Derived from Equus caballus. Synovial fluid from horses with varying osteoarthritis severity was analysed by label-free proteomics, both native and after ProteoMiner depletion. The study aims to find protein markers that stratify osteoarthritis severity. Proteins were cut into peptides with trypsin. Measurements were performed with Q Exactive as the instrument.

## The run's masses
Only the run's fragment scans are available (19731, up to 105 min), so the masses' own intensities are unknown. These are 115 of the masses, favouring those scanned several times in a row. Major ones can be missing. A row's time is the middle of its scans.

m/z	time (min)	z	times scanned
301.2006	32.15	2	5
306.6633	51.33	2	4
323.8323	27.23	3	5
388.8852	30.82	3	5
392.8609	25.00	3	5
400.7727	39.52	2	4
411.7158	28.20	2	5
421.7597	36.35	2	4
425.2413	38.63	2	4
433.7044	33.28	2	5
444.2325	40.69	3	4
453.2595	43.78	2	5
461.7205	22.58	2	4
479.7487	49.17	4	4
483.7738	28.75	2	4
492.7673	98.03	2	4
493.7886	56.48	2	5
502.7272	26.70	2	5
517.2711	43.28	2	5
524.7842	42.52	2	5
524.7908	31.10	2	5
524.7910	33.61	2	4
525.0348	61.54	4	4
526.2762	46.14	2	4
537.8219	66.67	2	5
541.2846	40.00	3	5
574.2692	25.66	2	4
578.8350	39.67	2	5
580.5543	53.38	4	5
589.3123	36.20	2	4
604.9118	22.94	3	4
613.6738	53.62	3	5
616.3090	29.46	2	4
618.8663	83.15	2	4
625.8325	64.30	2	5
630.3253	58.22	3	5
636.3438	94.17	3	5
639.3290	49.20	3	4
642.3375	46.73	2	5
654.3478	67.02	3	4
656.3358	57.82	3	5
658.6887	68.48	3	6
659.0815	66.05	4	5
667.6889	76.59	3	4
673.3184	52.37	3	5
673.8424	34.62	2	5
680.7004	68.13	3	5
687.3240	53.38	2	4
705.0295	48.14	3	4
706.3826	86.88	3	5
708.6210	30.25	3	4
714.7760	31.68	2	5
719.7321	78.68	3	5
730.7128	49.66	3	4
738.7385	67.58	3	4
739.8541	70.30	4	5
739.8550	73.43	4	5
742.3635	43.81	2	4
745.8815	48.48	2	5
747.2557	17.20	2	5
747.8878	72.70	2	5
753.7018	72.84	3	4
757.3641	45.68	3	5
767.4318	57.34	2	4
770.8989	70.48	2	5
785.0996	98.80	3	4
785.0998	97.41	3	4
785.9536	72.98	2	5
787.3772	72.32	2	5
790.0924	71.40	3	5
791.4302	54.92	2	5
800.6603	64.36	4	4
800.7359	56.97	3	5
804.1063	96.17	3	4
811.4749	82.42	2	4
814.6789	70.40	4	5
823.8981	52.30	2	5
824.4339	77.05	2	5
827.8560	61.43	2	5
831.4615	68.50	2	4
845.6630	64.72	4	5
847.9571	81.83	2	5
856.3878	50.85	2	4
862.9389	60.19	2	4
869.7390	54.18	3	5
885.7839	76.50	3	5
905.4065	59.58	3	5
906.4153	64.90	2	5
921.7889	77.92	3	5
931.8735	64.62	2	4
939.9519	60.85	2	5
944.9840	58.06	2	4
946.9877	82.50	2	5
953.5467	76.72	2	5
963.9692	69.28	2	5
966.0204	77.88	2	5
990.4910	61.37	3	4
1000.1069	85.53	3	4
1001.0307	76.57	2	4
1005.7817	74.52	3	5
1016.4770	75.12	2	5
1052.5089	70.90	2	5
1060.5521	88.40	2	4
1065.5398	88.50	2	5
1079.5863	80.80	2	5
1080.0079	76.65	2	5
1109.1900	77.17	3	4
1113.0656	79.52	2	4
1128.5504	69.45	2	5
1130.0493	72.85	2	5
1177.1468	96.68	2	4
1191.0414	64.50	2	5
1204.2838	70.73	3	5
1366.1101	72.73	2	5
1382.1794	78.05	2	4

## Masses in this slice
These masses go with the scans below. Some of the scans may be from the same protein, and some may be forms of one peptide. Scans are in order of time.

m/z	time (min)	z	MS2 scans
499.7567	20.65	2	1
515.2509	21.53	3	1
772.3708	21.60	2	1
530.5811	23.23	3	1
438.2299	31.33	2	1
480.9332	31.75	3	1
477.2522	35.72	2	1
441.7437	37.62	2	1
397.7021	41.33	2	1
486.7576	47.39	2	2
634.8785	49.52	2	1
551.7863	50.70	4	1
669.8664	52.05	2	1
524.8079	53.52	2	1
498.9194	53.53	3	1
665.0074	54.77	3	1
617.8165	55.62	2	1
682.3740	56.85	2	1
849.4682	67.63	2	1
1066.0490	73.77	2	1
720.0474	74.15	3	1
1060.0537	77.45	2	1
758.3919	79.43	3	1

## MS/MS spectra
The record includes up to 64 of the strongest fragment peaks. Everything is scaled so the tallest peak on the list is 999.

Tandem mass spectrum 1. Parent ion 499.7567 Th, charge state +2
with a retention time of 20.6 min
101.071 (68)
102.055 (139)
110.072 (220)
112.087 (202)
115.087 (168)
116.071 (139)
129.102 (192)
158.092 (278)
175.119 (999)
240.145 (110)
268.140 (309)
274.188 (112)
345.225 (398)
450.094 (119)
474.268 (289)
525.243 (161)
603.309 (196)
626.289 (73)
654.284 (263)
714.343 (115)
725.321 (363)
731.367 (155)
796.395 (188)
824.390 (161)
Plausible peptides:
1) (-17.03)-QRQEEAVR [firm, 99%]
Fragment matches:
101.071 (68) = imm. Q
102.055 (139) = imm. E
110.072 (220) = ?
112.087 (202) = imm. R-NH3
115.087 (168) = ?
116.071 (139) = ?
129.102 (192) = ?
158.092 (278) = y1-NH3
175.119 (999) = y1
240.145 (110) = a2
268.140 (309) = b2
274.188 (112) = y2
345.225 (398) = y3
450.094 (119) = ?
474.268 (289) = y4
525.243 (161) = b4
603.309 (196) = y5
626.289 (73) = a5
654.284 (263) = b5
714.343 (115) = y6-NH3
725.321 (363) = b6
731.367 (155) = y6
796.395 (188) = a7
824.390 (161) = b7

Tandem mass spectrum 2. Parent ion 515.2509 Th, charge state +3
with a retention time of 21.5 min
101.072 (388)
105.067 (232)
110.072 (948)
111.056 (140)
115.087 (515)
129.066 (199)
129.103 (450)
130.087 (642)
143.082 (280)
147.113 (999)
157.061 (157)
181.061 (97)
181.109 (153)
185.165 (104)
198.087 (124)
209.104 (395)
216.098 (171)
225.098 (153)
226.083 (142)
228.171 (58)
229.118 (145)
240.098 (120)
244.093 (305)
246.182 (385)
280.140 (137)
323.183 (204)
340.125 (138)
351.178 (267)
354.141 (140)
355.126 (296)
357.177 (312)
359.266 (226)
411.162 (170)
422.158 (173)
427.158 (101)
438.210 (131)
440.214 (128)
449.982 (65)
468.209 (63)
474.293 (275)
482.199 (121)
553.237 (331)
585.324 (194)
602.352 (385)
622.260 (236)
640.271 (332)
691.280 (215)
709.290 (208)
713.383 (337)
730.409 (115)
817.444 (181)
Plausible peptides:
1) AAAHSDSSSQQDLVK [firm, 99%]
Fragment matches:
101.072 (388) = imm. Q
105.067 (232) = ?
110.072 (948) = imm. H
111.056 (140) = ?
115.087 (515) = a2
129.066 (199) = ?
129.103 (450) = y1-H2O
130.087 (642) = y1-NH3
143.082 (280) = b2
147.113 (999) = y1
157.061 (157) = ?
181.061 (97) = ?
181.109 (153) = AH-CO internal
185.165 (104) = ?
198.087 (124) = SQ-H2O internal
209.104 (395) = AH internal
216.098 (171) = SQ internal
225.098 (153) = HS internal
226.083 (142) = ?
228.171 (58) = y2-H2O
229.118 (145) = DL internal
240.098 (120) = ?
244.093 (305) = QD internal
246.182 (385) = y2
280.140 (137) = AAH internal
323.183 (204) = a4
340.125 (138) = HSD internal
351.178 (267) = b4
354.141 (140) = ?
355.126 (296) = ?
357.177 (312) = QDL internal
359.266 (226) = y3
411.162 (170) = AHSD internal
422.158 (173) = ?
427.158 (101) = HSDS internal
438.210 (131) = b5
440.214 (128) = ?
449.982 (65) = ?
468.209 (63) = ?
474.293 (275) = y4
482.199 (121) = ?
553.237 (331) = b6
585.324 (194) = y5-NH3
602.352 (385) = y5
622.260 (236) = b7-H2O
640.271 (332) = b7
691.280 (215) = ?
709.290 (208) = b8-H2O
713.383 (337) = y6-NH3
730.409 (115) = y6
817.444 (181) = y7

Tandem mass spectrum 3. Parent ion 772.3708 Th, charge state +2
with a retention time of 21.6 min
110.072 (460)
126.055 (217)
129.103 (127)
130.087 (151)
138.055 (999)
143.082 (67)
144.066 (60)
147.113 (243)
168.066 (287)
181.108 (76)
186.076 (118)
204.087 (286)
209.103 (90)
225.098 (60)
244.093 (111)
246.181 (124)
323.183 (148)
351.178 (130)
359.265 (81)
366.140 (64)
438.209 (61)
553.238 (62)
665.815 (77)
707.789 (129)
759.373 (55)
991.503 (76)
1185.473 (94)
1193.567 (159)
Same neutral mass as scan 2, at another charge and at about the same time. Recurring here: scan 2's b2, b4, b5, b6, y1, y2 and y3.
Plausible peptides:
1) AAAHSDSSSQQDLVK [firm, 99%]
Fragment matches:
110.072 (460) = imm. H
126.055 (217) = ?
129.103 (127) = y1-H2O
130.087 (151) = y1-NH3
138.055 (999) = ?
143.082 (67) = b2
144.066 (60) = ?
147.113 (243) = y1
168.066 (287) = ?
181.108 (76) = ?
186.076 (118) = ?
204.087 (286) = ?
209.103 (90) = ?
225.098 (60) = ?
244.093 (111) = ?
246.181 (124) = y2
323.183 (148) = a4
351.178 (130) = b4
359.265 (81) = y3
366.140 (64) = ?
438.209 (61) = b5
553.238 (62) = b6
665.815 (77) = y12^2
707.789 (129) = ?
759.373 (55) = ?
991.503 (76) = y9
1185.473 (94) = b12
1193.567 (159) = y11

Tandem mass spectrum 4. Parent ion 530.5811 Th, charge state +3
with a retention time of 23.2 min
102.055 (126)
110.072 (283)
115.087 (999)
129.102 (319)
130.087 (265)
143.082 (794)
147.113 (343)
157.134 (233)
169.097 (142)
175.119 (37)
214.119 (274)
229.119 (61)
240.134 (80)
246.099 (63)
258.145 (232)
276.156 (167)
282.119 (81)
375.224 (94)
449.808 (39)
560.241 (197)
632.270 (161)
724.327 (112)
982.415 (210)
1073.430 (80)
Plausible peptides:
1) AAALGSHGSC(+57.02)SSEVEK [firm, 99%]
Fragment matches:
102.055 (126) = imm. E
110.072 (283) = imm. H
115.087 (999) = a2
129.102 (319) = y1-H2O
130.087 (265) = y1-NH3
143.082 (794) = b2
147.113 (343) = y1
157.134 (233) = ?
169.097 (142) = ?
175.119 (37) = ?
214.119 (274) = b3
229.119 (61) = EV internal
240.134 (80) = ?
246.099 (63) = ?
258.145 (232) = y2-H2O
276.156 (167) = y2
282.119 (81) = GSH internal
375.224 (94) = y3
449.808 (39) = ?
560.241 (197) = y10^2
632.270 (161) = y12^2
724.327 (112) = y14^2
982.415 (210) = y9
1073.430 (80) = ?

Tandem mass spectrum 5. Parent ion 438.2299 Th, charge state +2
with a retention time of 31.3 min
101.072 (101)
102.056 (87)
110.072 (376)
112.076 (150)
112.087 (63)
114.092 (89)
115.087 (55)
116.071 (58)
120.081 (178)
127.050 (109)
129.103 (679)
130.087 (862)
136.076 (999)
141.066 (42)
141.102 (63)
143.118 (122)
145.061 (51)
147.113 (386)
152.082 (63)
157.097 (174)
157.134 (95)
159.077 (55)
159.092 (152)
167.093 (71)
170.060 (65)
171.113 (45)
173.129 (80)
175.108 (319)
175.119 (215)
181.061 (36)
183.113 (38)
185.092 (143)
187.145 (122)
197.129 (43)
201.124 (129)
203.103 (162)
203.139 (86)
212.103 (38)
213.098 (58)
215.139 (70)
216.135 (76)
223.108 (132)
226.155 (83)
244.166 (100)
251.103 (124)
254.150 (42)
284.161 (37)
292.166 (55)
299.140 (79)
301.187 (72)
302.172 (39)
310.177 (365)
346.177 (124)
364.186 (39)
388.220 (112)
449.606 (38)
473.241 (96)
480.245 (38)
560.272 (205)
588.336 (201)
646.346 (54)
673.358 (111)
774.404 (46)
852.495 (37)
Plausible peptides:
1) TTLSYYK [firm, 99%]
Fragment matches:
101.072 (101) = ?
102.056 (87) = ?
110.072 (376) = ?
112.076 (150) = ?
112.087 (63) = ?
114.092 (89) = ?
115.087 (55) = ?
116.071 (58) = ?
120.081 (178) = ?
127.050 (109) = ?
129.103 (679) = y1-H2O
130.087 (862) = y1-NH3
136.076 (999) = imm. Y
141.066 (42) = ?
141.102 (63) = ?
143.118 (122) = ?
145.061 (51) = ?
147.113 (386) = y1
152.082 (63) = ?
157.097 (174) = ?
157.134 (95) = ?
159.077 (55) = ?
159.092 (152) = ?
167.093 (71) = ?
170.060 (65) = ?
171.113 (45) = ?
173.129 (80) = LS-CO internal
175.108 (319) = a2
175.119 (215) = ?
181.061 (36) = ?
183.113 (38) = LS-H2O internal
185.092 (143) = b2-H2O
187.145 (122) = TL-CO internal
197.129 (43) = TL-H2O internal
201.124 (129) = LS internal
203.103 (162) = b2
203.139 (86) = ?
212.103 (38) = ?
213.098 (58) = ?
215.139 (70) = TL internal
216.135 (76) = ?
223.108 (132) = SY-CO internal
226.155 (83) = ?
244.166 (100) = ?
251.103 (124) = SY internal
254.150 (42) = ?
284.161 (37) = TLS-H2O internal
292.166 (55) = y2-H2O
299.140 (79) = ?
301.187 (72) = ?
302.172 (39) = TLS internal
310.177 (365) = y2
346.177 (124) = LSY-H2O internal
364.186 (39) = LSY internal
388.220 (112) = ?
449.606 (38) = ?
473.241 (96) = y3
480.245 (38) = ?
560.272 (205) = y4
588.336 (201) = ?
646.346 (54) = ?
673.358 (111) = y5
774.404 (46) = y6
852.495 (37) = ?

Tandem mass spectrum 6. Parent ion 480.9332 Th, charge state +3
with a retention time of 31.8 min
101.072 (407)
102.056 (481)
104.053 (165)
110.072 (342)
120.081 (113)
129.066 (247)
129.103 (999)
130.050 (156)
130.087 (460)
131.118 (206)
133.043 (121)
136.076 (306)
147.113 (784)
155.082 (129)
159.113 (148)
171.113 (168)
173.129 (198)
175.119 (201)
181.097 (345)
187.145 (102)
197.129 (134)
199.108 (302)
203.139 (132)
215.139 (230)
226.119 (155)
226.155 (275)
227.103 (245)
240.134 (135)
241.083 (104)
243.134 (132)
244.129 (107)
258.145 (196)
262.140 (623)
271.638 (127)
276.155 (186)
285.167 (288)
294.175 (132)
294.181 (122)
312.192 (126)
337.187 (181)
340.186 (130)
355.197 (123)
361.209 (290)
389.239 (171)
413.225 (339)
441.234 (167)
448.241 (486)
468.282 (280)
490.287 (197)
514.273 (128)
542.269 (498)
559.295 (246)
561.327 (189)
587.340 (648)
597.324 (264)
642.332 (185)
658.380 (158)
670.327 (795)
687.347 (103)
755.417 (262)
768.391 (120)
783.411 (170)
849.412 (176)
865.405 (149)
Plausible peptides:
1) RQQEQLAPTLEK [firm, 99%]
Fragment matches:
101.072 (407) = imm. Q
102.056 (481) = imm. E
104.053 (165) = ?
110.072 (342) = ?
120.081 (113) = ?
129.066 (247) = ?
129.103 (999) = y1-H2O
130.050 (156) = ?
130.087 (460) = y1-NH3
131.118 (206) = ?
133.043 (121) = ?
136.076 (306) = ?
147.113 (784) = y1
155.082 (129) = ?
159.113 (148) = ?
171.113 (168) = ?
173.129 (198) = ?
175.119 (201) = ?
181.097 (345) = ?
187.145 (102) = ?
197.129 (134) = ?
199.108 (302) = ?
203.139 (132) = ?
215.139 (230) = ?
226.119 (155) = ?
226.155 (275) = ?
227.103 (245) = ?
240.134 (135) = ?
241.083 (104) = ?
243.134 (132) = ?
244.129 (107) = ?
258.145 (196) = y2-H2O
262.140 (623) = ?
271.638 (127) = b4^2
276.155 (186) = y2
285.167 (288) = b2
294.175 (132) = y5^2
294.181 (122) = PTL-H2O internal
312.192 (126) = PTL internal
337.187 (181) = ?
340.186 (130) = ?
355.197 (123) = ?
361.209 (290) = ?
389.239 (171) = y3
413.225 (339) = b3
441.234 (167) = PTLE internal
448.241 (486) = ?
468.282 (280) = ?
490.287 (197) = y4
514.273 (128) = a4
542.269 (498) = b4
559.295 (246) = ?
561.327 (189) = ?
587.340 (648) = y5
597.324 (264) = ?
642.332 (185) = a5
658.380 (158) = y6
670.327 (795) = b5
687.347 (103) = ?
755.417 (262) = a6
768.391 (120) = ?
783.411 (170) = b6
849.412 (176) = ?
865.405 (149) = ?
Probably co-isolated: KPEIENGNLSVDK (3+), giving b2 226.16, y2 262.14, b3 355.20, y3 361.21, y4 448.24, b4 468.28, y5 561.33, b5 597.32, b7 768.39

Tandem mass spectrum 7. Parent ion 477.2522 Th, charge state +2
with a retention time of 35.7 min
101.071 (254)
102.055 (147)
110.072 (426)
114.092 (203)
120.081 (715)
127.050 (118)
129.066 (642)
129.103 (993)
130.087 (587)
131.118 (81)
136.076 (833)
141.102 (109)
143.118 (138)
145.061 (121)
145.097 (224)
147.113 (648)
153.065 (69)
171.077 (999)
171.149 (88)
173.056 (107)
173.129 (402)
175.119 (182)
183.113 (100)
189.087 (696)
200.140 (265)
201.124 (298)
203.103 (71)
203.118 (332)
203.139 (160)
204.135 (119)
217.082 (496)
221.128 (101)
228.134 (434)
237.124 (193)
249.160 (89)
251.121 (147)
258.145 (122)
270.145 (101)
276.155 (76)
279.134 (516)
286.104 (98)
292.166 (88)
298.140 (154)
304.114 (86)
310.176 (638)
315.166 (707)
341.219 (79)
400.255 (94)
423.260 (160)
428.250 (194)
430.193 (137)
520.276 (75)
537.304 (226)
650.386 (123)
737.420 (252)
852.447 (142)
Plausible peptides:
1) TDSINLYK [firm, 99%]
Fragment matches:
101.071 (254) = ?
102.055 (147) = ?
110.072 (426) = ?
114.092 (203) = ?
120.081 (715) = ?
127.050 (118) = ?
129.066 (642) = ?
129.103 (993) = y1-H2O
130.087 (587) = y1-NH3
131.118 (81) = ?
136.076 (833) = imm. Y
141.102 (109) = ?
143.118 (138) = ?
145.061 (121) = ?
145.097 (224) = ?
147.113 (648) = y1
153.065 (69) = ?
171.077 (999) = ?
171.149 (88) = ?
173.056 (107) = ?
173.129 (402) = ?
175.119 (182) = ?
183.113 (100) = ?
189.087 (696) = a2
200.140 (265) = ?
201.124 (298) = ?
203.103 (71) = ?
203.118 (332) = ?
203.139 (160) = ?
204.135 (119) = ?
217.082 (496) = b2
221.128 (101) = ?
228.134 (434) = ?
237.124 (193) = ?
249.160 (89) = ?
251.121 (147) = ?
258.145 (122) = ?
270.145 (101) = ?
276.155 (76) = ?
279.134 (516) = ?
286.104 (98) = b3-H2O
292.166 (88) = y2-H2O
298.140 (154) = ?
304.114 (86) = b3
310.176 (638) = y2
315.166 (707) = SIN internal
341.219 (79) = INL internal
400.255 (94) = ?
423.260 (160) = y3
428.250 (194) = SINL internal
430.193 (137) = DSIN internal
520.276 (75) = y4-NH3
537.304 (226) = y4
650.386 (123) = y5
737.420 (252) = y6
852.447 (142) = y7

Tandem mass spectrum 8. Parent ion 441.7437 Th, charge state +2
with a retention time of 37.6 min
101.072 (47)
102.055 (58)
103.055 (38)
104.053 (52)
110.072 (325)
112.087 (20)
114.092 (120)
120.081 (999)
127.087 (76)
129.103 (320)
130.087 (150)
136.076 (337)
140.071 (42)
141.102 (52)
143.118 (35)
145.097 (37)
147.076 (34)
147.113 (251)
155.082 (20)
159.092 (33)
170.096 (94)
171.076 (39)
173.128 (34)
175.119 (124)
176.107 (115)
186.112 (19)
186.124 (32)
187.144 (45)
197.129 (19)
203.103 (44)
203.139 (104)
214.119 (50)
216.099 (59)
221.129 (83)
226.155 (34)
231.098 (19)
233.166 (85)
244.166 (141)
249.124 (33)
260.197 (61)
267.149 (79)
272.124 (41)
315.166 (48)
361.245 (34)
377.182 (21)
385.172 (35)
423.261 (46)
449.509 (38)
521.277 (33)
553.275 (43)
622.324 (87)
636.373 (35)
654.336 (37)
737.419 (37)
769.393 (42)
Plausible peptides:
1) LFTC(+57.02)TIK [firm, 99%]
Fragment matches:
101.072 (47) = ?
102.055 (58) = ?
103.055 (38) = ?
104.053 (52) = ?
110.072 (325) = ?
112.087 (20) = ?
114.092 (120) = ?
120.081 (999) = imm. F
127.087 (76) = ?
129.103 (320) = y1-H2O
130.087 (150) = y1-NH3
136.076 (337) = ?
140.071 (42) = ?
141.102 (52) = ?
143.118 (35) = ?
145.097 (37) = ?
147.076 (34) = ?
147.113 (251) = y1
155.082 (20) = ?
159.092 (33) = ?
170.096 (94) = ?
171.076 (39) = ?
173.128 (34) = ?
175.119 (124) = ?
176.107 (115) = ?
186.112 (19) = ?
186.124 (32) = ?
187.144 (45) = ?
197.129 (19) = ?
203.103 (44) = ?
203.139 (104) = ?
214.119 (50) = ?
216.099 (59) = ?
221.129 (83) = ?
226.155 (34) = ?
231.098 (19) = ?
233.166 (85) = a2
244.166 (141) = ?
249.124 (33) = ?
260.197 (61) = y2
267.149 (79) = ?
272.124 (41) = ?
315.166 (48) = ?
361.245 (34) = y3
377.182 (21) = ?
385.172 (35) = ?
423.261 (46) = ?
449.509 (38) = ?
521.277 (33) = y4
553.275 (43) = ?
622.324 (87) = y5
636.373 (35) = ?
654.336 (37) = ?
737.419 (37) = ?
769.393 (42) = y6

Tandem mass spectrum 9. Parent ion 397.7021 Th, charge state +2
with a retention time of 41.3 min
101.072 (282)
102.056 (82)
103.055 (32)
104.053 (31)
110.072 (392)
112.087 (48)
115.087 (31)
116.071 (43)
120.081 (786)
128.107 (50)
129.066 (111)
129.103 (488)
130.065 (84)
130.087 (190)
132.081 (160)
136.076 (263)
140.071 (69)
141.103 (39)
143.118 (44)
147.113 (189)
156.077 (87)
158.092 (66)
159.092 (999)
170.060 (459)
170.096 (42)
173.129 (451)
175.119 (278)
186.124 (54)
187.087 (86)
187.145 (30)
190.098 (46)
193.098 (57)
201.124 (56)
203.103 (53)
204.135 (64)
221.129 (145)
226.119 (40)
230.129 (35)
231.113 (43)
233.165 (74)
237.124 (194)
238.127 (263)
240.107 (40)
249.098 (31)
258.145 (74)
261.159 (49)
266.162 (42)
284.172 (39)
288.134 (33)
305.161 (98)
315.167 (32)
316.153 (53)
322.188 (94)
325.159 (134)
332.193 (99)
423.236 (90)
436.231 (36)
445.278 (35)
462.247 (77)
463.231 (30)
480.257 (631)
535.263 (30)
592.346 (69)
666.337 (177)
Plausible peptides:
1) GAWGTFR [firm, 98%]
Fragment matches:
101.072 (282) = a2
102.056 (82) = ?
103.055 (32) = ?
104.053 (31) = ?
110.072 (392) = ?
112.087 (48) = imm. R-NH3
115.087 (31) = ?
116.071 (43) = ?
120.081 (786) = imm. F
128.107 (50) = ?
129.066 (111) = b2
129.103 (488) = ?
130.065 (84) = ?
130.087 (190) = ?
132.081 (160) = ?
136.076 (263) = ?
140.071 (69) = ?
141.103 (39) = ?
143.118 (44) = ?
147.113 (189) = ?
156.077 (87) = ?
158.092 (66) = y1-NH3
159.092 (999) = imm. W
170.060 (459) = ?
170.096 (42) = ?
173.129 (451) = ?
175.119 (278) = y1
186.124 (54) = ?
187.087 (86) = ?
187.145 (30) = ?
190.098 (46) = ?
193.098 (57) = ?
201.124 (56) = ?
203.103 (53) = ?
204.135 (64) = ?
221.129 (145) = ?
226.119 (40) = ?
230.129 (35) = ?
231.113 (43) = ?
233.165 (74) = ?
237.124 (194) = ?
238.127 (263) = ?
240.107 (40) = ?
249.098 (31) = ?
258.145 (74) = ?
261.159 (49) = ?
266.162 (42) = ?
284.172 (39) = ?
288.134 (33) = ?
305.161 (98) = y2-NH3
315.167 (32) = ?
316.153 (53) = ?
322.188 (94) = y2
325.159 (134) = y5-NH3^2
332.193 (99) = ?
423.236 (90) = y3
436.231 (36) = ?
445.278 (35) = ?
462.247 (77) = y4-H2O
463.231 (30) = y4-NH3
480.257 (631) = y4
535.263 (30) = ?
592.346 (69) = ?
666.337 (177) = y5

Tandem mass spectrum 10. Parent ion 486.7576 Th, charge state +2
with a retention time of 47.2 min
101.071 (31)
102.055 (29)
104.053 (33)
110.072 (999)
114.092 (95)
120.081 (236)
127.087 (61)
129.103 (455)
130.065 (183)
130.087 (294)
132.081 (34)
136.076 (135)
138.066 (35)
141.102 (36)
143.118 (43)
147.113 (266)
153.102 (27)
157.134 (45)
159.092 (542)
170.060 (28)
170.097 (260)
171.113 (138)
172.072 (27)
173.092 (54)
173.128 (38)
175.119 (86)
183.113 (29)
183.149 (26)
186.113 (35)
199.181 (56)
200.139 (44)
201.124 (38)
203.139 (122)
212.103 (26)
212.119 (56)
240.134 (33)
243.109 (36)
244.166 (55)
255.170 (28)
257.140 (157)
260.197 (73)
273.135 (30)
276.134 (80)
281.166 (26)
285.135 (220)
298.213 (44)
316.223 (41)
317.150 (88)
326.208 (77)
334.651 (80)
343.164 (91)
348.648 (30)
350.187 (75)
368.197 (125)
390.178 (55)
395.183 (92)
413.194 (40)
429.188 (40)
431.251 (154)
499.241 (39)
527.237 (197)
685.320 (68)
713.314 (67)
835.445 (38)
Plausible peptides:
1) HFQNWLK [firm, 98%]
Fragment matches:
101.071 (31) = imm. Q
102.055 (29) = ?
104.053 (33) = ?
110.072 (999) = imm. H
114.092 (95) = ?
120.081 (236) = imm. F
127.087 (61) = ?
129.103 (455) = y1-H2O
130.065 (183) = ?
130.087 (294) = y1-NH3
132.081 (34) = ?
136.076 (135) = ?
138.066 (35) = ?
141.102 (36) = ?
143.118 (43) = ?
147.113 (266) = y1
153.102 (27) = ?
157.134 (45) = ?
159.092 (542) = imm. W
170.060 (28) = ?
170.097 (260) = ?
171.113 (138) = ?
172.072 (27) = ?
173.092 (54) = ?
173.128 (38) = ?
175.119 (86) = ?
183.113 (29) = ?
183.149 (26) = ?
186.113 (35) = ?
199.181 (56) = ?
200.139 (44) = ?
201.124 (38) = ?
203.139 (122) = ?
212.103 (26) = ?
212.119 (56) = ?
240.134 (33) = ?
243.109 (36) = QN internal
244.166 (55) = ?
255.170 (28) = ?
257.140 (157) = a2
260.197 (73) = y2
273.135 (30) = ?
276.134 (80) = FQ internal
281.166 (26) = ?
285.135 (220) = b2
298.213 (44) = ?
316.223 (41) = ?
317.150 (88) = ?
326.208 (77) = ?
334.651 (80) = ?
343.164 (91) = ?
348.648 (30) = b5-NH3^2
350.187 (75) = ?
368.197 (125) = ?
390.178 (55) = FQN internal
395.183 (92) = b3-H2O
413.194 (40) = b3
429.188 (40) = QNW internal
431.251 (154) = ?
499.241 (39) = a4
527.237 (197) = b4
685.320 (68) = a5
713.314 (67) = b5
835.445 (38) = y6

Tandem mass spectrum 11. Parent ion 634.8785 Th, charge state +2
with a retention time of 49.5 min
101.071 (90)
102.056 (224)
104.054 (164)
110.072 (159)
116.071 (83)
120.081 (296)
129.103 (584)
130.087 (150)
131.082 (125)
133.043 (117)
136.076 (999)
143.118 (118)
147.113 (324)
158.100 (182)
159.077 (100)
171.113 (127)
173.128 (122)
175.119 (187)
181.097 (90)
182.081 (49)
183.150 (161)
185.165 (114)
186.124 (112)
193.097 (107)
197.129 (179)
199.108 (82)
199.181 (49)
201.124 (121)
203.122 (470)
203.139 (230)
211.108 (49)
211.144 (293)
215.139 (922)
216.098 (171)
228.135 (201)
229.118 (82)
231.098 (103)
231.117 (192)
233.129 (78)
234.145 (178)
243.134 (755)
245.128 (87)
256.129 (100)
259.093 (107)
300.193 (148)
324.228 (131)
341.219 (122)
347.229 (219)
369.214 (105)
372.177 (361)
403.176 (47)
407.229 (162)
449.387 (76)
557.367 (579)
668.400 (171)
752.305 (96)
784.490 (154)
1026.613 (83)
Plausible peptides:
1) LEEIVQPIISK [firm, 99%]
Fragment matches:
101.071 (90) = imm. Q
102.056 (224) = imm. E
104.054 (164) = ?
110.072 (159) = ?
116.071 (83) = ?
120.081 (296) = ?
129.103 (584) = y1-H2O
130.087 (150) = y1-NH3
131.082 (125) = ?
133.043 (117) = ?
136.076 (999) = ?
143.118 (118) = ?
147.113 (324) = y1
158.100 (182) = ?
159.077 (100) = ?
171.113 (127) = ?
173.128 (122) = ?
175.119 (187) = ?
181.097 (90) = ?
182.081 (49) = ?
183.150 (161) = ?
185.165 (114) = ?
186.124 (112) = ?
193.097 (107) = ?
197.129 (179) = ?
199.108 (82) = ?
199.181 (49) = ?
201.124 (121) = ?
203.122 (470) = ?
203.139 (230) = ?
211.108 (49) = ?
211.144 (293) = ?
215.139 (922) = a2
216.098 (171) = ?
228.135 (201) = ?
229.118 (82) = ?
231.098 (103) = ?
231.117 (192) = ?
233.129 (78) = ?
234.145 (178) = y2
243.134 (755) = b2
245.128 (87) = ?
256.129 (100) = ?
259.093 (107) = ?
300.193 (148) = ?
324.228 (131) = PII internal
341.219 (122) = IVQ internal
347.229 (219) = y3
369.214 (105) = ?
372.177 (361) = b3
403.176 (47) = ?
407.229 (162) = ?
449.387 (76) = ?
557.367 (579) = y5
668.400 (171) = y6-NH3
752.305 (96) = ?
784.490 (154) = y7
1026.613 (83) = y9

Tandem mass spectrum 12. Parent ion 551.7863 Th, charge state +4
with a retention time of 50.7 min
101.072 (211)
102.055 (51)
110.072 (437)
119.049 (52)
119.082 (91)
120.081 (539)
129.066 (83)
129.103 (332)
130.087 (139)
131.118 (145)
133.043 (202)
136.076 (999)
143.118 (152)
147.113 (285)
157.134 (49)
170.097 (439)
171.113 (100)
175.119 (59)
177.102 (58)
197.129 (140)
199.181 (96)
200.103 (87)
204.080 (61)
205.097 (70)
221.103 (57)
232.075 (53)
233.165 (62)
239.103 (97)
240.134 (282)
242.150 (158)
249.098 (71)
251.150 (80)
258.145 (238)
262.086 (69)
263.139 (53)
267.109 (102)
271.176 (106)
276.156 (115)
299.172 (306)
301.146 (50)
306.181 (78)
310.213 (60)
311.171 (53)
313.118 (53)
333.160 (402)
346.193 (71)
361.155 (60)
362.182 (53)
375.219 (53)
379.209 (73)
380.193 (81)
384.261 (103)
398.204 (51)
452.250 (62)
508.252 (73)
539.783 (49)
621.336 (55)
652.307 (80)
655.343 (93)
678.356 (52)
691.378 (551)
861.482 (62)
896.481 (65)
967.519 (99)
Plausible peptides:
1) LQEHLGVTC(+57.02)AQALQHLEEK [firm, 99%]
Fragment matches:
101.072 (211) = imm. Q
102.055 (51) = imm. E
110.072 (437) = imm. H
119.049 (52) = ?
119.082 (91) = ?
120.081 (539) = ?
129.066 (83) = ?
129.103 (332) = y1-H2O
130.087 (139) = y1-NH3
131.118 (145) = ?
133.043 (202) = imm. C(cam)
136.076 (999) = ?
143.118 (152) = ?
147.113 (285) = y1
157.134 (49) = ?
170.097 (439) = ?
171.113 (100) = ?
175.119 (59) = ?
177.102 (58) = ?
197.129 (140) = ?
199.181 (96) = ?
200.103 (87) = ?
204.080 (61) = ?
205.097 (70) = ?
221.103 (57) = ?
232.075 (53) = ?
233.165 (62) = ?
239.103 (97) = ?
240.134 (282) = ?
242.150 (158) = b2
249.098 (71) = ?
251.150 (80) = ?
258.145 (238) = y2-H2O
262.086 (69) = ?
263.139 (53) = ?
267.109 (102) = ?
271.176 (106) = ?
276.156 (115) = y2
299.172 (306) = ?
301.146 (50) = ?
306.181 (78) = ?
310.213 (60) = ?
311.171 (53) = b5^2
313.118 (53) = ?
333.160 (402) = ?
346.193 (71) = ?
361.155 (60) = VTC(+57.02) internal
362.182 (53) = EHL-H2O internal
375.219 (53) = ?
379.209 (73) = LQH internal
380.193 (81) = EHL internal
384.261 (103) = ?
398.204 (51) = ?
452.250 (62) = ?
508.252 (73) = b4
539.783 (49) = y9-NH3^2
621.336 (55) = b5
652.307 (80) = ?
655.343 (93) = y5
678.356 (52) = b6
691.378 (551) = ?
861.482 (62) = ?
896.481 (65) = y7
967.519 (99) = y8

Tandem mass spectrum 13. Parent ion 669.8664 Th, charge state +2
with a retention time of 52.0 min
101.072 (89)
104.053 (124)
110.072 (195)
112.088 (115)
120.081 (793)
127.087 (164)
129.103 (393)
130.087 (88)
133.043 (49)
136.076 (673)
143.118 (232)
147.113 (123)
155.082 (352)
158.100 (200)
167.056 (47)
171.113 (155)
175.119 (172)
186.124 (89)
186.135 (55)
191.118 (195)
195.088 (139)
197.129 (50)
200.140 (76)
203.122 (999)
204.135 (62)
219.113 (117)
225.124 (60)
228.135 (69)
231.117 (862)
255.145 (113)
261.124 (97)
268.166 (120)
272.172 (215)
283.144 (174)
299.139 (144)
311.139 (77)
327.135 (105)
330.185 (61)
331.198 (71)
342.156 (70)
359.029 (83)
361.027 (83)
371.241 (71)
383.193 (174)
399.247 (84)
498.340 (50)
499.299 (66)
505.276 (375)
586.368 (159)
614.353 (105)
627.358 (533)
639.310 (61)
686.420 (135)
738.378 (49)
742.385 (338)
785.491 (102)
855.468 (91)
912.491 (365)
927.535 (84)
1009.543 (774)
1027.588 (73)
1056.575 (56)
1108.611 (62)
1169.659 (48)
Plausible peptides:
1) MVVPGLDGAQVPR [firm, 99%]
Fragment matches:
101.072 (89) = imm. Q
104.053 (124) = imm. M
110.072 (195) = ?
112.088 (115) = imm. R-NH3
120.081 (793) = ?
127.087 (164) = PG-CO internal
129.103 (393) = ?
130.087 (88) = ?
133.043 (49) = ?
136.076 (673) = ?
143.118 (232) = GL-CO internal
147.113 (123) = ?
155.082 (352) = PG internal
158.100 (200) = ?
167.056 (47) = ?
171.113 (155) = GL internal
175.119 (172) = y1
186.124 (89) = ?
186.135 (55) = ?
191.118 (195) = ?
195.088 (139) = ?
197.129 (50) = VP internal
200.140 (76) = QV-CO internal
203.122 (999) = a2
204.135 (62) = ?
219.113 (117) = ?
225.124 (60) = ?
228.135 (69) = QV internal
231.117 (862) = b2
255.145 (113) = y2-NH3
261.124 (97) = ?
268.166 (120) = PGL internal
272.172 (215) = y2
283.144 (174) = ?
299.139 (144) = ?
311.139 (77) = ?
327.135 (105) = ?
330.185 (61) = b3
331.198 (71) = ?
342.156 (70) = ?
359.029 (83) = ?
361.027 (83) = ?
371.241 (71) = y3
383.193 (174) = PGLD internal
399.247 (84) = ?
498.340 (50) = ?
499.299 (66) = y4
505.276 (375) = y10^2
586.368 (159) = ?
614.353 (105) = ?
627.358 (533) = y6
639.310 (61) = ?
686.420 (135) = ?
738.378 (49) = ?
742.385 (338) = y7
785.491 (102) = ?
855.468 (91) = y8
912.491 (365) = y9
927.535 (84) = ?
1009.543 (774) = y10
1027.588 (73) = ?
1056.575 (56) = ?
1108.611 (62) = y11
1169.659 (48) = ?
Probably co-isolated: FYNQVSTPLLR (2+), giving b2 311.14, y4 498.34, y6 686.42, y7 785.49, y9 1027.59

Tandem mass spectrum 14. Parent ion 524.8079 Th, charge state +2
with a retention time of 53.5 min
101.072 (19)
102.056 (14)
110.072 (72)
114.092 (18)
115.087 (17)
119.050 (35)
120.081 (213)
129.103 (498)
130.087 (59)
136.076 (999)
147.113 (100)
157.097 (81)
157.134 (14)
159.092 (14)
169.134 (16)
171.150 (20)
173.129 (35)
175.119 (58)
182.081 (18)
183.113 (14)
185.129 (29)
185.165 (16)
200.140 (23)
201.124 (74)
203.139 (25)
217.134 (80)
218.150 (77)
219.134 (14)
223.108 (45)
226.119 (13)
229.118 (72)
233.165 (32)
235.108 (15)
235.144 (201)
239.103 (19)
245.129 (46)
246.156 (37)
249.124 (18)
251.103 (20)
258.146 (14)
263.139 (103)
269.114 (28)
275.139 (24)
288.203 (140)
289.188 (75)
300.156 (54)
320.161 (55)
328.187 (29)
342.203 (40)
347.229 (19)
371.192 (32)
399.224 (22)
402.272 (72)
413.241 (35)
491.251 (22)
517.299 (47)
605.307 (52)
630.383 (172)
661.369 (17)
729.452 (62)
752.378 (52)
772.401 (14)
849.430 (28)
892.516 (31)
Plausible peptides:
1) GVYVLDLAAK [firm, 99%]
Fragment matches:
101.072 (19) = ?
102.056 (14) = ?
110.072 (72) = ?
114.092 (18) = ?
115.087 (17) = ?
119.050 (35) = ?
120.081 (213) = ?
129.103 (498) = a2
130.087 (59) = y1-NH3
136.076 (999) = imm. Y
147.113 (100) = y1
157.097 (81) = b2
157.134 (14) = LA-CO internal
159.092 (14) = ?
169.134 (16) = ?
171.150 (20) = ?
173.129 (35) = ?
175.119 (58) = ?
182.081 (18) = ?
183.113 (14) = ?
185.129 (29) = LA internal
185.165 (16) = ?
200.140 (23) = y2-H2O
201.124 (74) = y2-NH3
203.139 (25) = ?
217.134 (80) = ?
218.150 (77) = y2
219.134 (14) = ?
223.108 (45) = ?
226.119 (13) = ?
229.118 (72) = LD internal
233.165 (32) = ?
235.108 (15) = ?
235.144 (201) = VY-CO internal
239.103 (19) = ?
245.129 (46) = ?
246.156 (37) = ?
249.124 (18) = ?
251.103 (20) = ?
258.146 (14) = ?
263.139 (103) = VY internal
269.114 (28) = ?
275.139 (24) = ?
288.203 (140) = ?
289.188 (75) = y3
300.156 (54) = DLA internal
320.161 (55) = b3
328.187 (29) = VLD internal
342.203 (40) = LDL internal
347.229 (19) = ?
371.192 (32) = DLAA internal
399.224 (22) = ?
402.272 (72) = y4
413.241 (35) = LDLA internal
491.251 (22) = YVLD internal
517.299 (47) = y5
605.307 (52) = ?
630.383 (172) = y6
661.369 (17) = ?
729.452 (62) = y7
752.378 (52) = ?
772.401 (14) = ?
849.430 (28) = ?
892.516 (31) = y8

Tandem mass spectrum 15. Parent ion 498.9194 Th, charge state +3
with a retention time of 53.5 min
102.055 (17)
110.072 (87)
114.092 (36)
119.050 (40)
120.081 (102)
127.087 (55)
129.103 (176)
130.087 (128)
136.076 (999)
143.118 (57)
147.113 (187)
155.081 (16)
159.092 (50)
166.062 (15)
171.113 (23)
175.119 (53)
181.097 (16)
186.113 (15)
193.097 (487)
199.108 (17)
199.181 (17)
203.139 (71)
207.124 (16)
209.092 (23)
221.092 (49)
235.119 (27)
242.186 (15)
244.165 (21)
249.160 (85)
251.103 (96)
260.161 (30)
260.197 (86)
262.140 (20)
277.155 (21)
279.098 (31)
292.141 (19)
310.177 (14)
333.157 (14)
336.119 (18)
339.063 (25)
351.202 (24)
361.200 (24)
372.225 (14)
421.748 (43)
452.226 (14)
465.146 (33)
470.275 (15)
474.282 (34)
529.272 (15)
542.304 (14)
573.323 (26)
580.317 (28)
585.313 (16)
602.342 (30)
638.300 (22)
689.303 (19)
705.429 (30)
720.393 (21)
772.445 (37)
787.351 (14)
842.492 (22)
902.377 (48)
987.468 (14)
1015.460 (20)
Plausible peptides:
1) GYDYGPHFQGILK [firm, 99%]
Fragment matches:
102.055 (17) = ?
110.072 (87) = imm. H
114.092 (36) = ?
119.050 (40) = ?
120.081 (102) = imm. F
127.087 (55) = GP-CO internal
129.103 (176) = y1-H2O
130.087 (128) = y1-NH3
136.076 (999) = imm. Y
143.118 (57) = GI-CO internal
147.113 (187) = y1
155.081 (16) = GP internal
159.092 (50) = ?
166.062 (15) = ?
171.113 (23) = GI internal
175.119 (53) = ?
181.097 (16) = ?
186.113 (15) = ?
193.097 (487) = a2
199.108 (17) = ?
199.181 (17) = ?
203.139 (71) = ?
207.124 (16) = PH-CO internal
209.092 (23) = ?
221.092 (49) = b2
235.119 (27) = PH internal
242.186 (15) = y2-H2O
244.165 (21) = ?
249.160 (85) = ?
251.103 (96) = YD-CO internal
260.161 (30) = ?
260.197 (86) = y2
262.140 (20) = ?
277.155 (21) = ?
279.098 (31) = YD internal
292.141 (19) = GPH internal
310.177 (14) = ?
333.157 (14) = FQG internal
336.119 (18) = b3
339.063 (25) = ?
351.202 (24) = ?
361.200 (24) = ?
372.225 (14) = ?
421.748 (43) = y7^2
452.226 (14) = ?
465.146 (33) = ?
470.275 (15) = y8^2
474.282 (34) = ?
529.272 (15) = ?
542.304 (14) = ?
573.323 (26) = ?
580.317 (28) = y10^2
585.313 (16) = ?
602.342 (30) = ?
638.300 (22) = ?
689.303 (19) = ?
705.429 (30) = y6
720.393 (21) = ?
772.445 (37) = ?
787.351 (14) = ?
842.492 (22) = y7
902.377 (48) = ?
987.468 (14) = ?
1015.460 (20) = ?

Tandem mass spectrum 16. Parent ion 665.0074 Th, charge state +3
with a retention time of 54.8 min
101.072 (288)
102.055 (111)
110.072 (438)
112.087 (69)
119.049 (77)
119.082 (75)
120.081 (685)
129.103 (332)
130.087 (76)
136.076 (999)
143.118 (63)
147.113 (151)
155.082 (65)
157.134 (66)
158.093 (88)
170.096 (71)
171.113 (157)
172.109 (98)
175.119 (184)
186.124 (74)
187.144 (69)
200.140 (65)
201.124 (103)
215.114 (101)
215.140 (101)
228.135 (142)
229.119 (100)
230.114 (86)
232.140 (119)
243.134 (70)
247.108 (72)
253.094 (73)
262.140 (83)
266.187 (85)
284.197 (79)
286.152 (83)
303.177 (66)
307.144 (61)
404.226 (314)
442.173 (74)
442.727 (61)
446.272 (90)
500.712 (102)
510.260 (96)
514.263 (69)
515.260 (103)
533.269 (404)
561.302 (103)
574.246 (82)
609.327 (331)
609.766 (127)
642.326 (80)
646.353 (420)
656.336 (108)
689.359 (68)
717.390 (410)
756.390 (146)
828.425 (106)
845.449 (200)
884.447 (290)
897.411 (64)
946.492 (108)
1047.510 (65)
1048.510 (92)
Plausible peptides:
1) IDERLEQYTQAIETAGR [firm, 99%]
Fragment matches:
101.072 (288) = imm. Q
102.055 (111) = imm. E
110.072 (438) = ?
112.087 (69) = imm. R-NH3
119.049 (77) = ?
119.082 (75) = ?
120.081 (685) = ?
129.103 (332) = ?
130.087 (76) = ?
136.076 (999) = imm. Y
143.118 (63) = ?
147.113 (151) = ?
155.082 (65) = ?
157.134 (66) = ?
158.093 (88) = y1-NH3
170.096 (71) = ?
171.113 (157) = ?
172.109 (98) = ?
175.119 (184) = y1
186.124 (74) = ?
187.144 (69) = ?
200.140 (65) = ?
201.124 (103) = a2
215.114 (101) = y2-NH3
215.140 (101) = LE-CO internal
228.135 (142) = ?
229.119 (100) = b2
230.114 (86) = TQ internal
232.140 (119) = y2
243.134 (70) = LE internal
247.108 (72) = ?
253.094 (73) = ?
262.140 (83) = ?
266.187 (85) = ?
284.197 (79) = ?
286.152 (83) = y3-NH3
303.177 (66) = y3
307.144 (61) = ?
404.226 (314) = y4
442.173 (74) = ?
442.727 (61) = b7^2
446.272 (90) = ?
500.712 (102) = ?
510.260 (96) = ?
514.263 (69) = b4
515.260 (103) = y5-H2O
533.269 (404) = y5
561.302 (103) = ?
574.246 (82) = ?
609.327 (331) = ?
609.766 (127) = ?
642.326 (80) = ?
646.353 (420) = y6
656.336 (108) = ?
689.359 (68) = ?
717.390 (410) = y7
756.390 (146) = b6
828.425 (106) = y8-NH3
845.449 (200) = y8
884.447 (290) = b7
897.411 (64) = ?
946.492 (108) = y9
1047.510 (65) = b8
1048.510 (92) = ?

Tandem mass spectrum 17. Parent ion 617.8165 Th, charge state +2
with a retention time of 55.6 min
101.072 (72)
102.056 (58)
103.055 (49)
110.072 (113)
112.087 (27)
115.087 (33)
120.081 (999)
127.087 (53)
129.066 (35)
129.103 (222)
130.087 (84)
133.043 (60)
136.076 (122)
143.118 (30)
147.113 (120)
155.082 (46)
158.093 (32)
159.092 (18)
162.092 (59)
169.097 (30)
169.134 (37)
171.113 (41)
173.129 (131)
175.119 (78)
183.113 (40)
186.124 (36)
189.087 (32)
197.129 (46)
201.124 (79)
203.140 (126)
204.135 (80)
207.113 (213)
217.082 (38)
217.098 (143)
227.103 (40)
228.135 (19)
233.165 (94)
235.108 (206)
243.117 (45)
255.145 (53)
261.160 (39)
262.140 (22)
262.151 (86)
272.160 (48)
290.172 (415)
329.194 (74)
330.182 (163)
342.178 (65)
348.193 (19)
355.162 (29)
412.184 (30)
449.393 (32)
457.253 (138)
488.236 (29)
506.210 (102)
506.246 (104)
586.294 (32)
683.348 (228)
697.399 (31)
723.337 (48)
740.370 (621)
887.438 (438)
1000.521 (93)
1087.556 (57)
Plausible peptides:
1) FSLFGPEQGPR [firm, 99%]
Fragment matches:
101.072 (72) = imm. Q
102.056 (58) = imm. E
103.055 (49) = ?
110.072 (113) = ?
112.087 (27) = imm. R-NH3
115.087 (33) = ?
120.081 (999) = imm. F
127.087 (53) = GP-CO internal
129.066 (35) = ?
129.103 (222) = ?
130.087 (84) = ?
133.043 (60) = ?
136.076 (122) = ?
143.118 (30) = ?
147.113 (120) = ?
155.082 (46) = GP internal
158.093 (32) = y1-NH3
159.092 (18) = ?
162.092 (59) = ?
169.097 (30) = ?
169.134 (37) = ?
171.113 (41) = ?
173.129 (131) = SL-CO internal
175.119 (78) = y1
183.113 (40) = SL-H2O internal
186.124 (36) = ?
189.087 (32) = ?
197.129 (46) = ?
201.124 (79) = SL internal
203.140 (126) = ?
204.135 (80) = ?
207.113 (213) = a2
217.082 (38) = ?
217.098 (143) = b2-H2O
227.103 (40) = PE internal
228.135 (19) = ?
233.165 (94) = LF-CO internal
235.108 (206) = b2
243.117 (45) = ?
255.145 (53) = y2-NH3
261.160 (39) = LF internal
262.140 (22) = ?
262.151 (86) = ?
272.160 (48) = ?
290.172 (415) = ?
329.194 (74) = y3
330.182 (163) = b3-H2O
342.178 (65) = y6^2
348.193 (19) = b3
355.162 (29) = PEQ internal
412.184 (30) = GPEQ internal
449.393 (32) = ?
457.253 (138) = y4
488.236 (29) = ?
506.210 (102) = ?
506.246 (104) = ?
586.294 (32) = y5
683.348 (228) = y6
697.399 (31) = ?
723.337 (48) = y7-NH3
740.370 (621) = y7
887.438 (438) = y8
1000.521 (93) = y9
1087.556 (57) = y10

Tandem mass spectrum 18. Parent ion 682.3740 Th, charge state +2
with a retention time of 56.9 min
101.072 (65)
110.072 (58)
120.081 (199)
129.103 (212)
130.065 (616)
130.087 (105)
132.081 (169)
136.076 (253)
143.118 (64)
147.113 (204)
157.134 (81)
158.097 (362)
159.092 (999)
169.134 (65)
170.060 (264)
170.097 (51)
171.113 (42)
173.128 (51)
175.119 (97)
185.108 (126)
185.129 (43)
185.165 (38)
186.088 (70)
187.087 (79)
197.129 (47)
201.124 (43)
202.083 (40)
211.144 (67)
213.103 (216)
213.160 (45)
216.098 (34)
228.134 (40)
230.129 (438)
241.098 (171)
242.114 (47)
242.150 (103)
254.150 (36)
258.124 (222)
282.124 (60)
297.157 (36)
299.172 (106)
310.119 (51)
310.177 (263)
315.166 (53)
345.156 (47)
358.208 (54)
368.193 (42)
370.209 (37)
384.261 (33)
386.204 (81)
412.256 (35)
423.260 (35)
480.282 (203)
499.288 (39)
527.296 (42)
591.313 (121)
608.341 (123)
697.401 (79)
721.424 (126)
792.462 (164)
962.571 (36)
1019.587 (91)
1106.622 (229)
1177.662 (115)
Plausible peptides:
1) WASGGLALQGIYK [firm, 99%]
Fragment matches:
101.072 (65) = imm. Q
110.072 (58) = ?
120.081 (199) = ?
129.103 (212) = y1-H2O
130.065 (616) = ?
130.087 (105) = y1-NH3
132.081 (169) = ?
136.076 (253) = imm. Y
143.118 (64) = GL-CO internal
147.113 (204) = y1
157.134 (81) = LA-CO internal
158.097 (362) = ?
159.092 (999) = imm. W
169.134 (65) = ?
170.060 (264) = ?
170.097 (51) = ?
171.113 (42) = GL internal
173.128 (51) = ?
175.119 (97) = ?
185.108 (126) = ?
185.129 (43) = LA internal
185.165 (38) = ?
186.088 (70) = QG internal
187.087 (79) = ?
197.129 (47) = ?
201.124 (43) = ?
202.083 (40) = SGG internal
211.144 (67) = ?
213.103 (216) = ?
213.160 (45) = ?
216.098 (34) = ASG internal
228.134 (40) = GGL internal
230.129 (438) = a2
241.098 (171) = ?
242.114 (47) = ?
242.150 (103) = LQ internal
254.150 (36) = ?
258.124 (222) = b2
282.124 (60) = ?
297.157 (36) = ?
299.172 (106) = LQG internal
310.119 (51) = ?
310.177 (263) = y2
315.166 (53) = SGGL internal
345.156 (47) = b3
358.208 (54) = ?
368.193 (42) = ?
370.209 (37) = ALQG internal
384.261 (33) = ?
386.204 (81) = ?
412.256 (35) = LQGI internal
423.260 (35) = y3
480.282 (203) = y4
499.288 (39) = ?
527.296 (42) = ?
591.313 (121) = y5-NH3
608.341 (123) = y5
697.401 (79) = ?
721.424 (126) = y6
792.462 (164) = y7
962.571 (36) = y9
1019.587 (91) = y10
1106.622 (229) = y11
1177.662 (115) = y12

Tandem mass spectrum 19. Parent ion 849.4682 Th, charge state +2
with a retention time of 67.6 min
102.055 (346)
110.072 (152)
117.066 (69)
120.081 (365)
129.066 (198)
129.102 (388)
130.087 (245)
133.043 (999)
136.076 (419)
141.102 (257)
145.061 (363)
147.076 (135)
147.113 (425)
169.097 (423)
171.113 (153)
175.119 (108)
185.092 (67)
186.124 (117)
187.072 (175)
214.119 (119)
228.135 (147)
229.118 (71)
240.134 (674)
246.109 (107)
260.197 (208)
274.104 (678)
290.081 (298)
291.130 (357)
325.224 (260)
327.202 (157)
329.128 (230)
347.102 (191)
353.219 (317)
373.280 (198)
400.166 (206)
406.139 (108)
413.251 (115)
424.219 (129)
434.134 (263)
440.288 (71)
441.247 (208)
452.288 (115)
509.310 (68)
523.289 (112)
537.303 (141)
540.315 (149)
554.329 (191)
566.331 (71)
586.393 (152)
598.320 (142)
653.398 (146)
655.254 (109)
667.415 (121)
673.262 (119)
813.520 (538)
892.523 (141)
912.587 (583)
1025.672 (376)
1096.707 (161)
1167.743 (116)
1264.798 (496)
Plausible peptides:
1) SGEC(+57.02)PAAIVGGINVLLK [firm, 99%]
Fragment matches:
102.055 (346) = imm. E
110.072 (152) = ?
117.066 (69) = a2
120.081 (365) = ?
129.066 (198) = ?
129.102 (388) = y1-H2O
130.087 (245) = y1-NH3
133.043 (999) = imm. C(cam)
136.076 (419) = ?
141.102 (257) = ?
145.061 (363) = b2
147.076 (135) = ?
147.113 (425) = y1
169.097 (423) = ?
171.113 (153) = ?
175.119 (108) = ?
185.092 (67) = ?
186.124 (117) = ?
187.072 (175) = ?
214.119 (119) = VGG internal
228.135 (147) = GGI internal
229.118 (71) = ?
240.134 (674) = PAA internal
246.109 (107) = a3
260.197 (208) = y2
274.104 (678) = b3
290.081 (298) = ?
291.130 (357) = ?
325.224 (260) = ?
327.202 (157) = INV internal
329.128 (230) = C(+57.02)PA internal
347.102 (191) = GEC(+57.02) internal
353.219 (317) = PAAI internal
373.280 (198) = y3
400.166 (206) = C(+57.02)PAA internal
406.139 (108) = a4
413.251 (115) = ?
424.219 (129) = ?
434.134 (263) = b4
440.288 (71) = INVL internal
441.247 (208) = ?
452.288 (115) = PAAIV internal
509.310 (68) = PAAIVG internal
523.289 (112) = ?
537.303 (141) = ?
540.315 (149) = ?
554.329 (191) = ?
566.331 (71) = ?
586.393 (152) = y5
598.320 (142) = ?
653.398 (146) = ?
655.254 (109) = b7-H2O
667.415 (121) = ?
673.262 (119) = b7
813.520 (538) = y8
892.523 (141) = ?
912.587 (583) = y9
1025.672 (376) = y10
1096.707 (161) = y11
1167.743 (116) = y12
1264.798 (496) = y13

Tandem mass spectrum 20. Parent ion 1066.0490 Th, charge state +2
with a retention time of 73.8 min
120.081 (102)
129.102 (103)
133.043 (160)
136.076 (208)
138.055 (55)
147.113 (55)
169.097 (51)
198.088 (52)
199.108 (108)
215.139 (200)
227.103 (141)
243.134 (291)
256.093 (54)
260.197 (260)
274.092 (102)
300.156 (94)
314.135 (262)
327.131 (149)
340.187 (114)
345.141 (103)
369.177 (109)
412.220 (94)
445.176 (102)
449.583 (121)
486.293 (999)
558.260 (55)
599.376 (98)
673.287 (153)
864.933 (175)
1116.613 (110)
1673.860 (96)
Plausible peptides:
1) LEGSAPTDMLDSLTTIPELK [good, 90%]
Fragment matches:
120.081 (102) = ?
129.102 (103) = y1-H2O
133.043 (160) = ?
136.076 (208) = ?
138.055 (55) = ?
147.113 (55) = y1
169.097 (51) = AP internal
198.088 (52) = ?
199.108 (108) = PT internal
215.139 (200) = a2
227.103 (141) = PE internal
243.134 (291) = b2
256.093 (54) = ?
260.197 (260) = y2
274.092 (102) = ?
300.156 (94) = b3
314.135 (262) = PTD internal
327.131 (149) = ?
340.187 (114) = IPE internal
345.141 (103) = EGSA internal
369.177 (109) = b4-H2O
412.220 (94) = ?
445.176 (102) = PTDM internal
449.583 (121) = ?
486.293 (999) = y4
558.260 (55) = PTDML internal
599.376 (98) = y5
673.287 (153) = PTDMLD internal
864.933 (175) = ?
1116.613 (110) = y10
1673.860 (96) = y15

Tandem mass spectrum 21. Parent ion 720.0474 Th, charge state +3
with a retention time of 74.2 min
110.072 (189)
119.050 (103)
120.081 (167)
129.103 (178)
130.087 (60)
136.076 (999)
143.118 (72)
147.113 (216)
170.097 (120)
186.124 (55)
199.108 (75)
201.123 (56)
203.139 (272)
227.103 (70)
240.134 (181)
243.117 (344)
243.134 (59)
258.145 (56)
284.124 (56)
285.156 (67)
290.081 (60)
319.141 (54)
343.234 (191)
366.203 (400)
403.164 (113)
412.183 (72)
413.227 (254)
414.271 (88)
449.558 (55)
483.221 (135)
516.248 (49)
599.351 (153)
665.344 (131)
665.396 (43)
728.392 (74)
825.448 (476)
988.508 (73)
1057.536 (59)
Plausible peptides:
1) GTVLC(+57.02)ELINGLYPEGQAPVK [good, 90%]
Fragment matches:
110.072 (189) = ?
119.050 (103) = ?
120.081 (167) = ?
129.103 (178) = y1-H2O
130.087 (60) = y1-NH3
136.076 (999) = imm. Y
143.118 (72) = ?
147.113 (216) = y1
170.097 (120) = ?
186.124 (55) = ?
199.108 (75) = PE-CO internal
201.123 (56) = TV internal
203.139 (272) = ?
227.103 (70) = PE internal
240.134 (181) = b3-H2O
243.117 (344) = ?
243.134 (59) = EL internal
258.145 (56) = b3
284.124 (56) = PEG internal
285.156 (67) = ING internal
290.081 (60) = C(+57.02)E internal
319.141 (54) = ?
343.234 (191) = y3
366.203 (400) = ?
403.164 (113) = LC(+57.02)E internal
412.183 (72) = PEGQ internal
413.227 (254) = y8^2
414.271 (88) = y4
449.558 (55) = ?
483.221 (135) = PEGQA internal
516.248 (49) = LC(+57.02)EL internal
599.351 (153) = y6
665.344 (131) = ?
665.396 (43) = ?
728.392 (74) = y7
825.448 (476) = y8
988.508 (73) = y9
1057.536 (59) = b10

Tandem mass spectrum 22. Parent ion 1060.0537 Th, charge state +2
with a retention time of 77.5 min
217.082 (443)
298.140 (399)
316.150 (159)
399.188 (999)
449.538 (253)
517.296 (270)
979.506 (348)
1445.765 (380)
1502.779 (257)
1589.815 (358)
Plausible peptides:
1) DTVTISGPQAAVSEFVEQLK [good, 90%]
Fragment matches:
217.082 (443) = b2
298.140 (399) = b3-H2O
316.150 (159) = b3
399.188 (999) = b4-H2O
449.538 (253) = ?
517.296 (270) = y4
979.506 (348) = y8
1445.765 (380) = y13
1502.779 (257) = y14
1589.815 (358) = y15

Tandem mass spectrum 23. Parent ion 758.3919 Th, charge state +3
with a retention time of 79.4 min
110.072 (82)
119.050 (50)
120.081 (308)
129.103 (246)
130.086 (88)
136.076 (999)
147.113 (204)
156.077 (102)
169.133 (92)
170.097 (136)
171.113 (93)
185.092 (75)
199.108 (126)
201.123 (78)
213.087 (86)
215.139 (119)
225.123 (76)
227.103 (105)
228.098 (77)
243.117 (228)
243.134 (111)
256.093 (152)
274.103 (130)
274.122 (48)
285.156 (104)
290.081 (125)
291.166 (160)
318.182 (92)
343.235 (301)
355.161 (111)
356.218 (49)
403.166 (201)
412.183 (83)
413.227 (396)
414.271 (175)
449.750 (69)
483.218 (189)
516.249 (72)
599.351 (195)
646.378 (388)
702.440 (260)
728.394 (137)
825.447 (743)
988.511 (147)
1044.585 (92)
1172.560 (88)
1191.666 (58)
Compared with scan 21, this peptide measures about 115.03 Da heavier. Recurring here: scan 21's y1, y3, y4, y6, y7, y8, y8^2 and y9. Shifted by that mass: that scan's b10 to 1172.56 (b11 here).
Plausible peptides:
1) DGTVLC(+57.02)ELINGLYPEGQAPVK [good, 90%]
Fragment matches:
110.072 (82) = ?
119.050 (50) = ?
120.081 (308) = ?
129.103 (246) = y1-H2O
130.086 (88) = y1-NH3
136.076 (999) = imm. Y
147.113 (204) = y1
156.077 (102) = ?
169.133 (92) = ?
170.097 (136) = ?
171.113 (93) = GL internal
185.092 (75) = ?
199.108 (126) = PE-CO internal
201.123 (78) = TV internal
213.087 (86) = ?
215.139 (119) = EL-CO internal
225.123 (76) = EL-H2O internal
227.103 (105) = PE internal
228.098 (77) = ?
243.117 (228) = ?
243.134 (111) = EL internal
256.093 (152) = b3-H2O
274.103 (130) = b3
274.122 (48) = LC(+57.02) internal
285.156 (104) = ING internal
290.081 (125) = C(+57.02)E internal
291.166 (160) = ?
318.182 (92) = ?
343.235 (301) = y3
355.161 (111) = b4-H2O
356.218 (49) = ELI internal
403.166 (201) = LC(+57.02)E internal
412.183 (83) = PEGQ internal
413.227 (396) = y8^2
414.271 (175) = y4
449.750 (69) = ?
483.218 (189) = PEGQA internal
516.249 (72) = LC(+57.02)EL internal
599.351 (195) = y6
646.378 (388) = ?
702.440 (260) = ?
728.394 (137) = y7
825.447 (743) = y8
988.511 (147) = y9
1044.585 (92) = ?
1172.560 (88) = b11
1191.666 (58) = ?

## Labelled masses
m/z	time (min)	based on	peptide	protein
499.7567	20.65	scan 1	(-17.03)-QRQEEAVR	Uncharacterized protein (A0A3Q2GVX6)
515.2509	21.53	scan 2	AAAHSDSSSQQDLVK	FASN
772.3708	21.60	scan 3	AAAHSDSSSQQDLVK	FASN
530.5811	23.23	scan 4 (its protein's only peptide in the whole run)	AAALGSHGSC(+57.02)SSEVEK	ATP6V1G1 (rests on one peptide)
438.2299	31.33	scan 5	TTLSYYK	FERMT3
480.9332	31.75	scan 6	RQQEQLAPTLEK	FASN
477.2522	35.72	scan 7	TDSINLYK	XPO1
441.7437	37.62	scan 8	LFTC(+57.02)TIK	CAND1
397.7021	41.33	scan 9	GAWGTFR	FASN
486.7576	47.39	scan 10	HFQNWLK	TAGLN2
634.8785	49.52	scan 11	LEEIVQPIISK	HSPA5
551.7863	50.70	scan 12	LQEHLGVTC(+57.02)AQALQHLEEK	Uncharacterized protein (A0A3Q2GVX6)
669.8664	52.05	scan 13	MVVPGLDGAQVPR	FASN
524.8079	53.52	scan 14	GVYVLDLAAK	ACLY
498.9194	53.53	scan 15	GYDYGPHFQGILK	FASN
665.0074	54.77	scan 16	IDERLEQYTQAIETAGR	LSP1
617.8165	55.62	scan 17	FSLFGPEQGPR	Uncharacterized protein (A0A3Q2GVX6)
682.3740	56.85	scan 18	WASGGLALQGIYK	Uncharacterized protein (A0A3Q2GVX6)
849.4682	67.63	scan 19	SGEC(+57.02)PAAIVGGINVLLK	FASN
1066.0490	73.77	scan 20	LEGSAPTDMLDSLTTIPELK	FERMT3
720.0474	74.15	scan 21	GTVLC(+57.02)ELINGLYPEGQAPVK	TAGLN2
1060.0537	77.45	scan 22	DTVTISGPQAAVSEFVEQLK	FASN
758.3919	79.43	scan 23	DGTVLC(+57.02)ELINGLYPEGQAPVK	TAGLN2

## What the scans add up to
- Scans 1, 12, 17 and 18: 4 peptides of Uncharacterized protein (A0A3Q2GVX6). These scans cover residues 39-57, 121-128, 184-196 and 217-227 of its 346 residues.
- Scans 2, 3, 6, 9, 13, 15, 19 and 22: 7 peptides of Fatty acid synthase (FASN, F7DDN1). These scans cover residues 255-271, 725-744, 1080-1092, 1187-1198, 1241-1253, 1591-1597 and 2198-2212 of its 2594 residues.
- Scans 5 and 20: 2 peptides of FERM domain containing kindlin 3 (FERMT3, A0A5F5PTW4). These scans cover residues 334-353 and 379-385 of its 663 residues.
- Scans 10, 21 and 23: 3 peptides of Transgelin (TAGLN2, F6QXN5). These scans cover residues 71-98 of its 219 residues.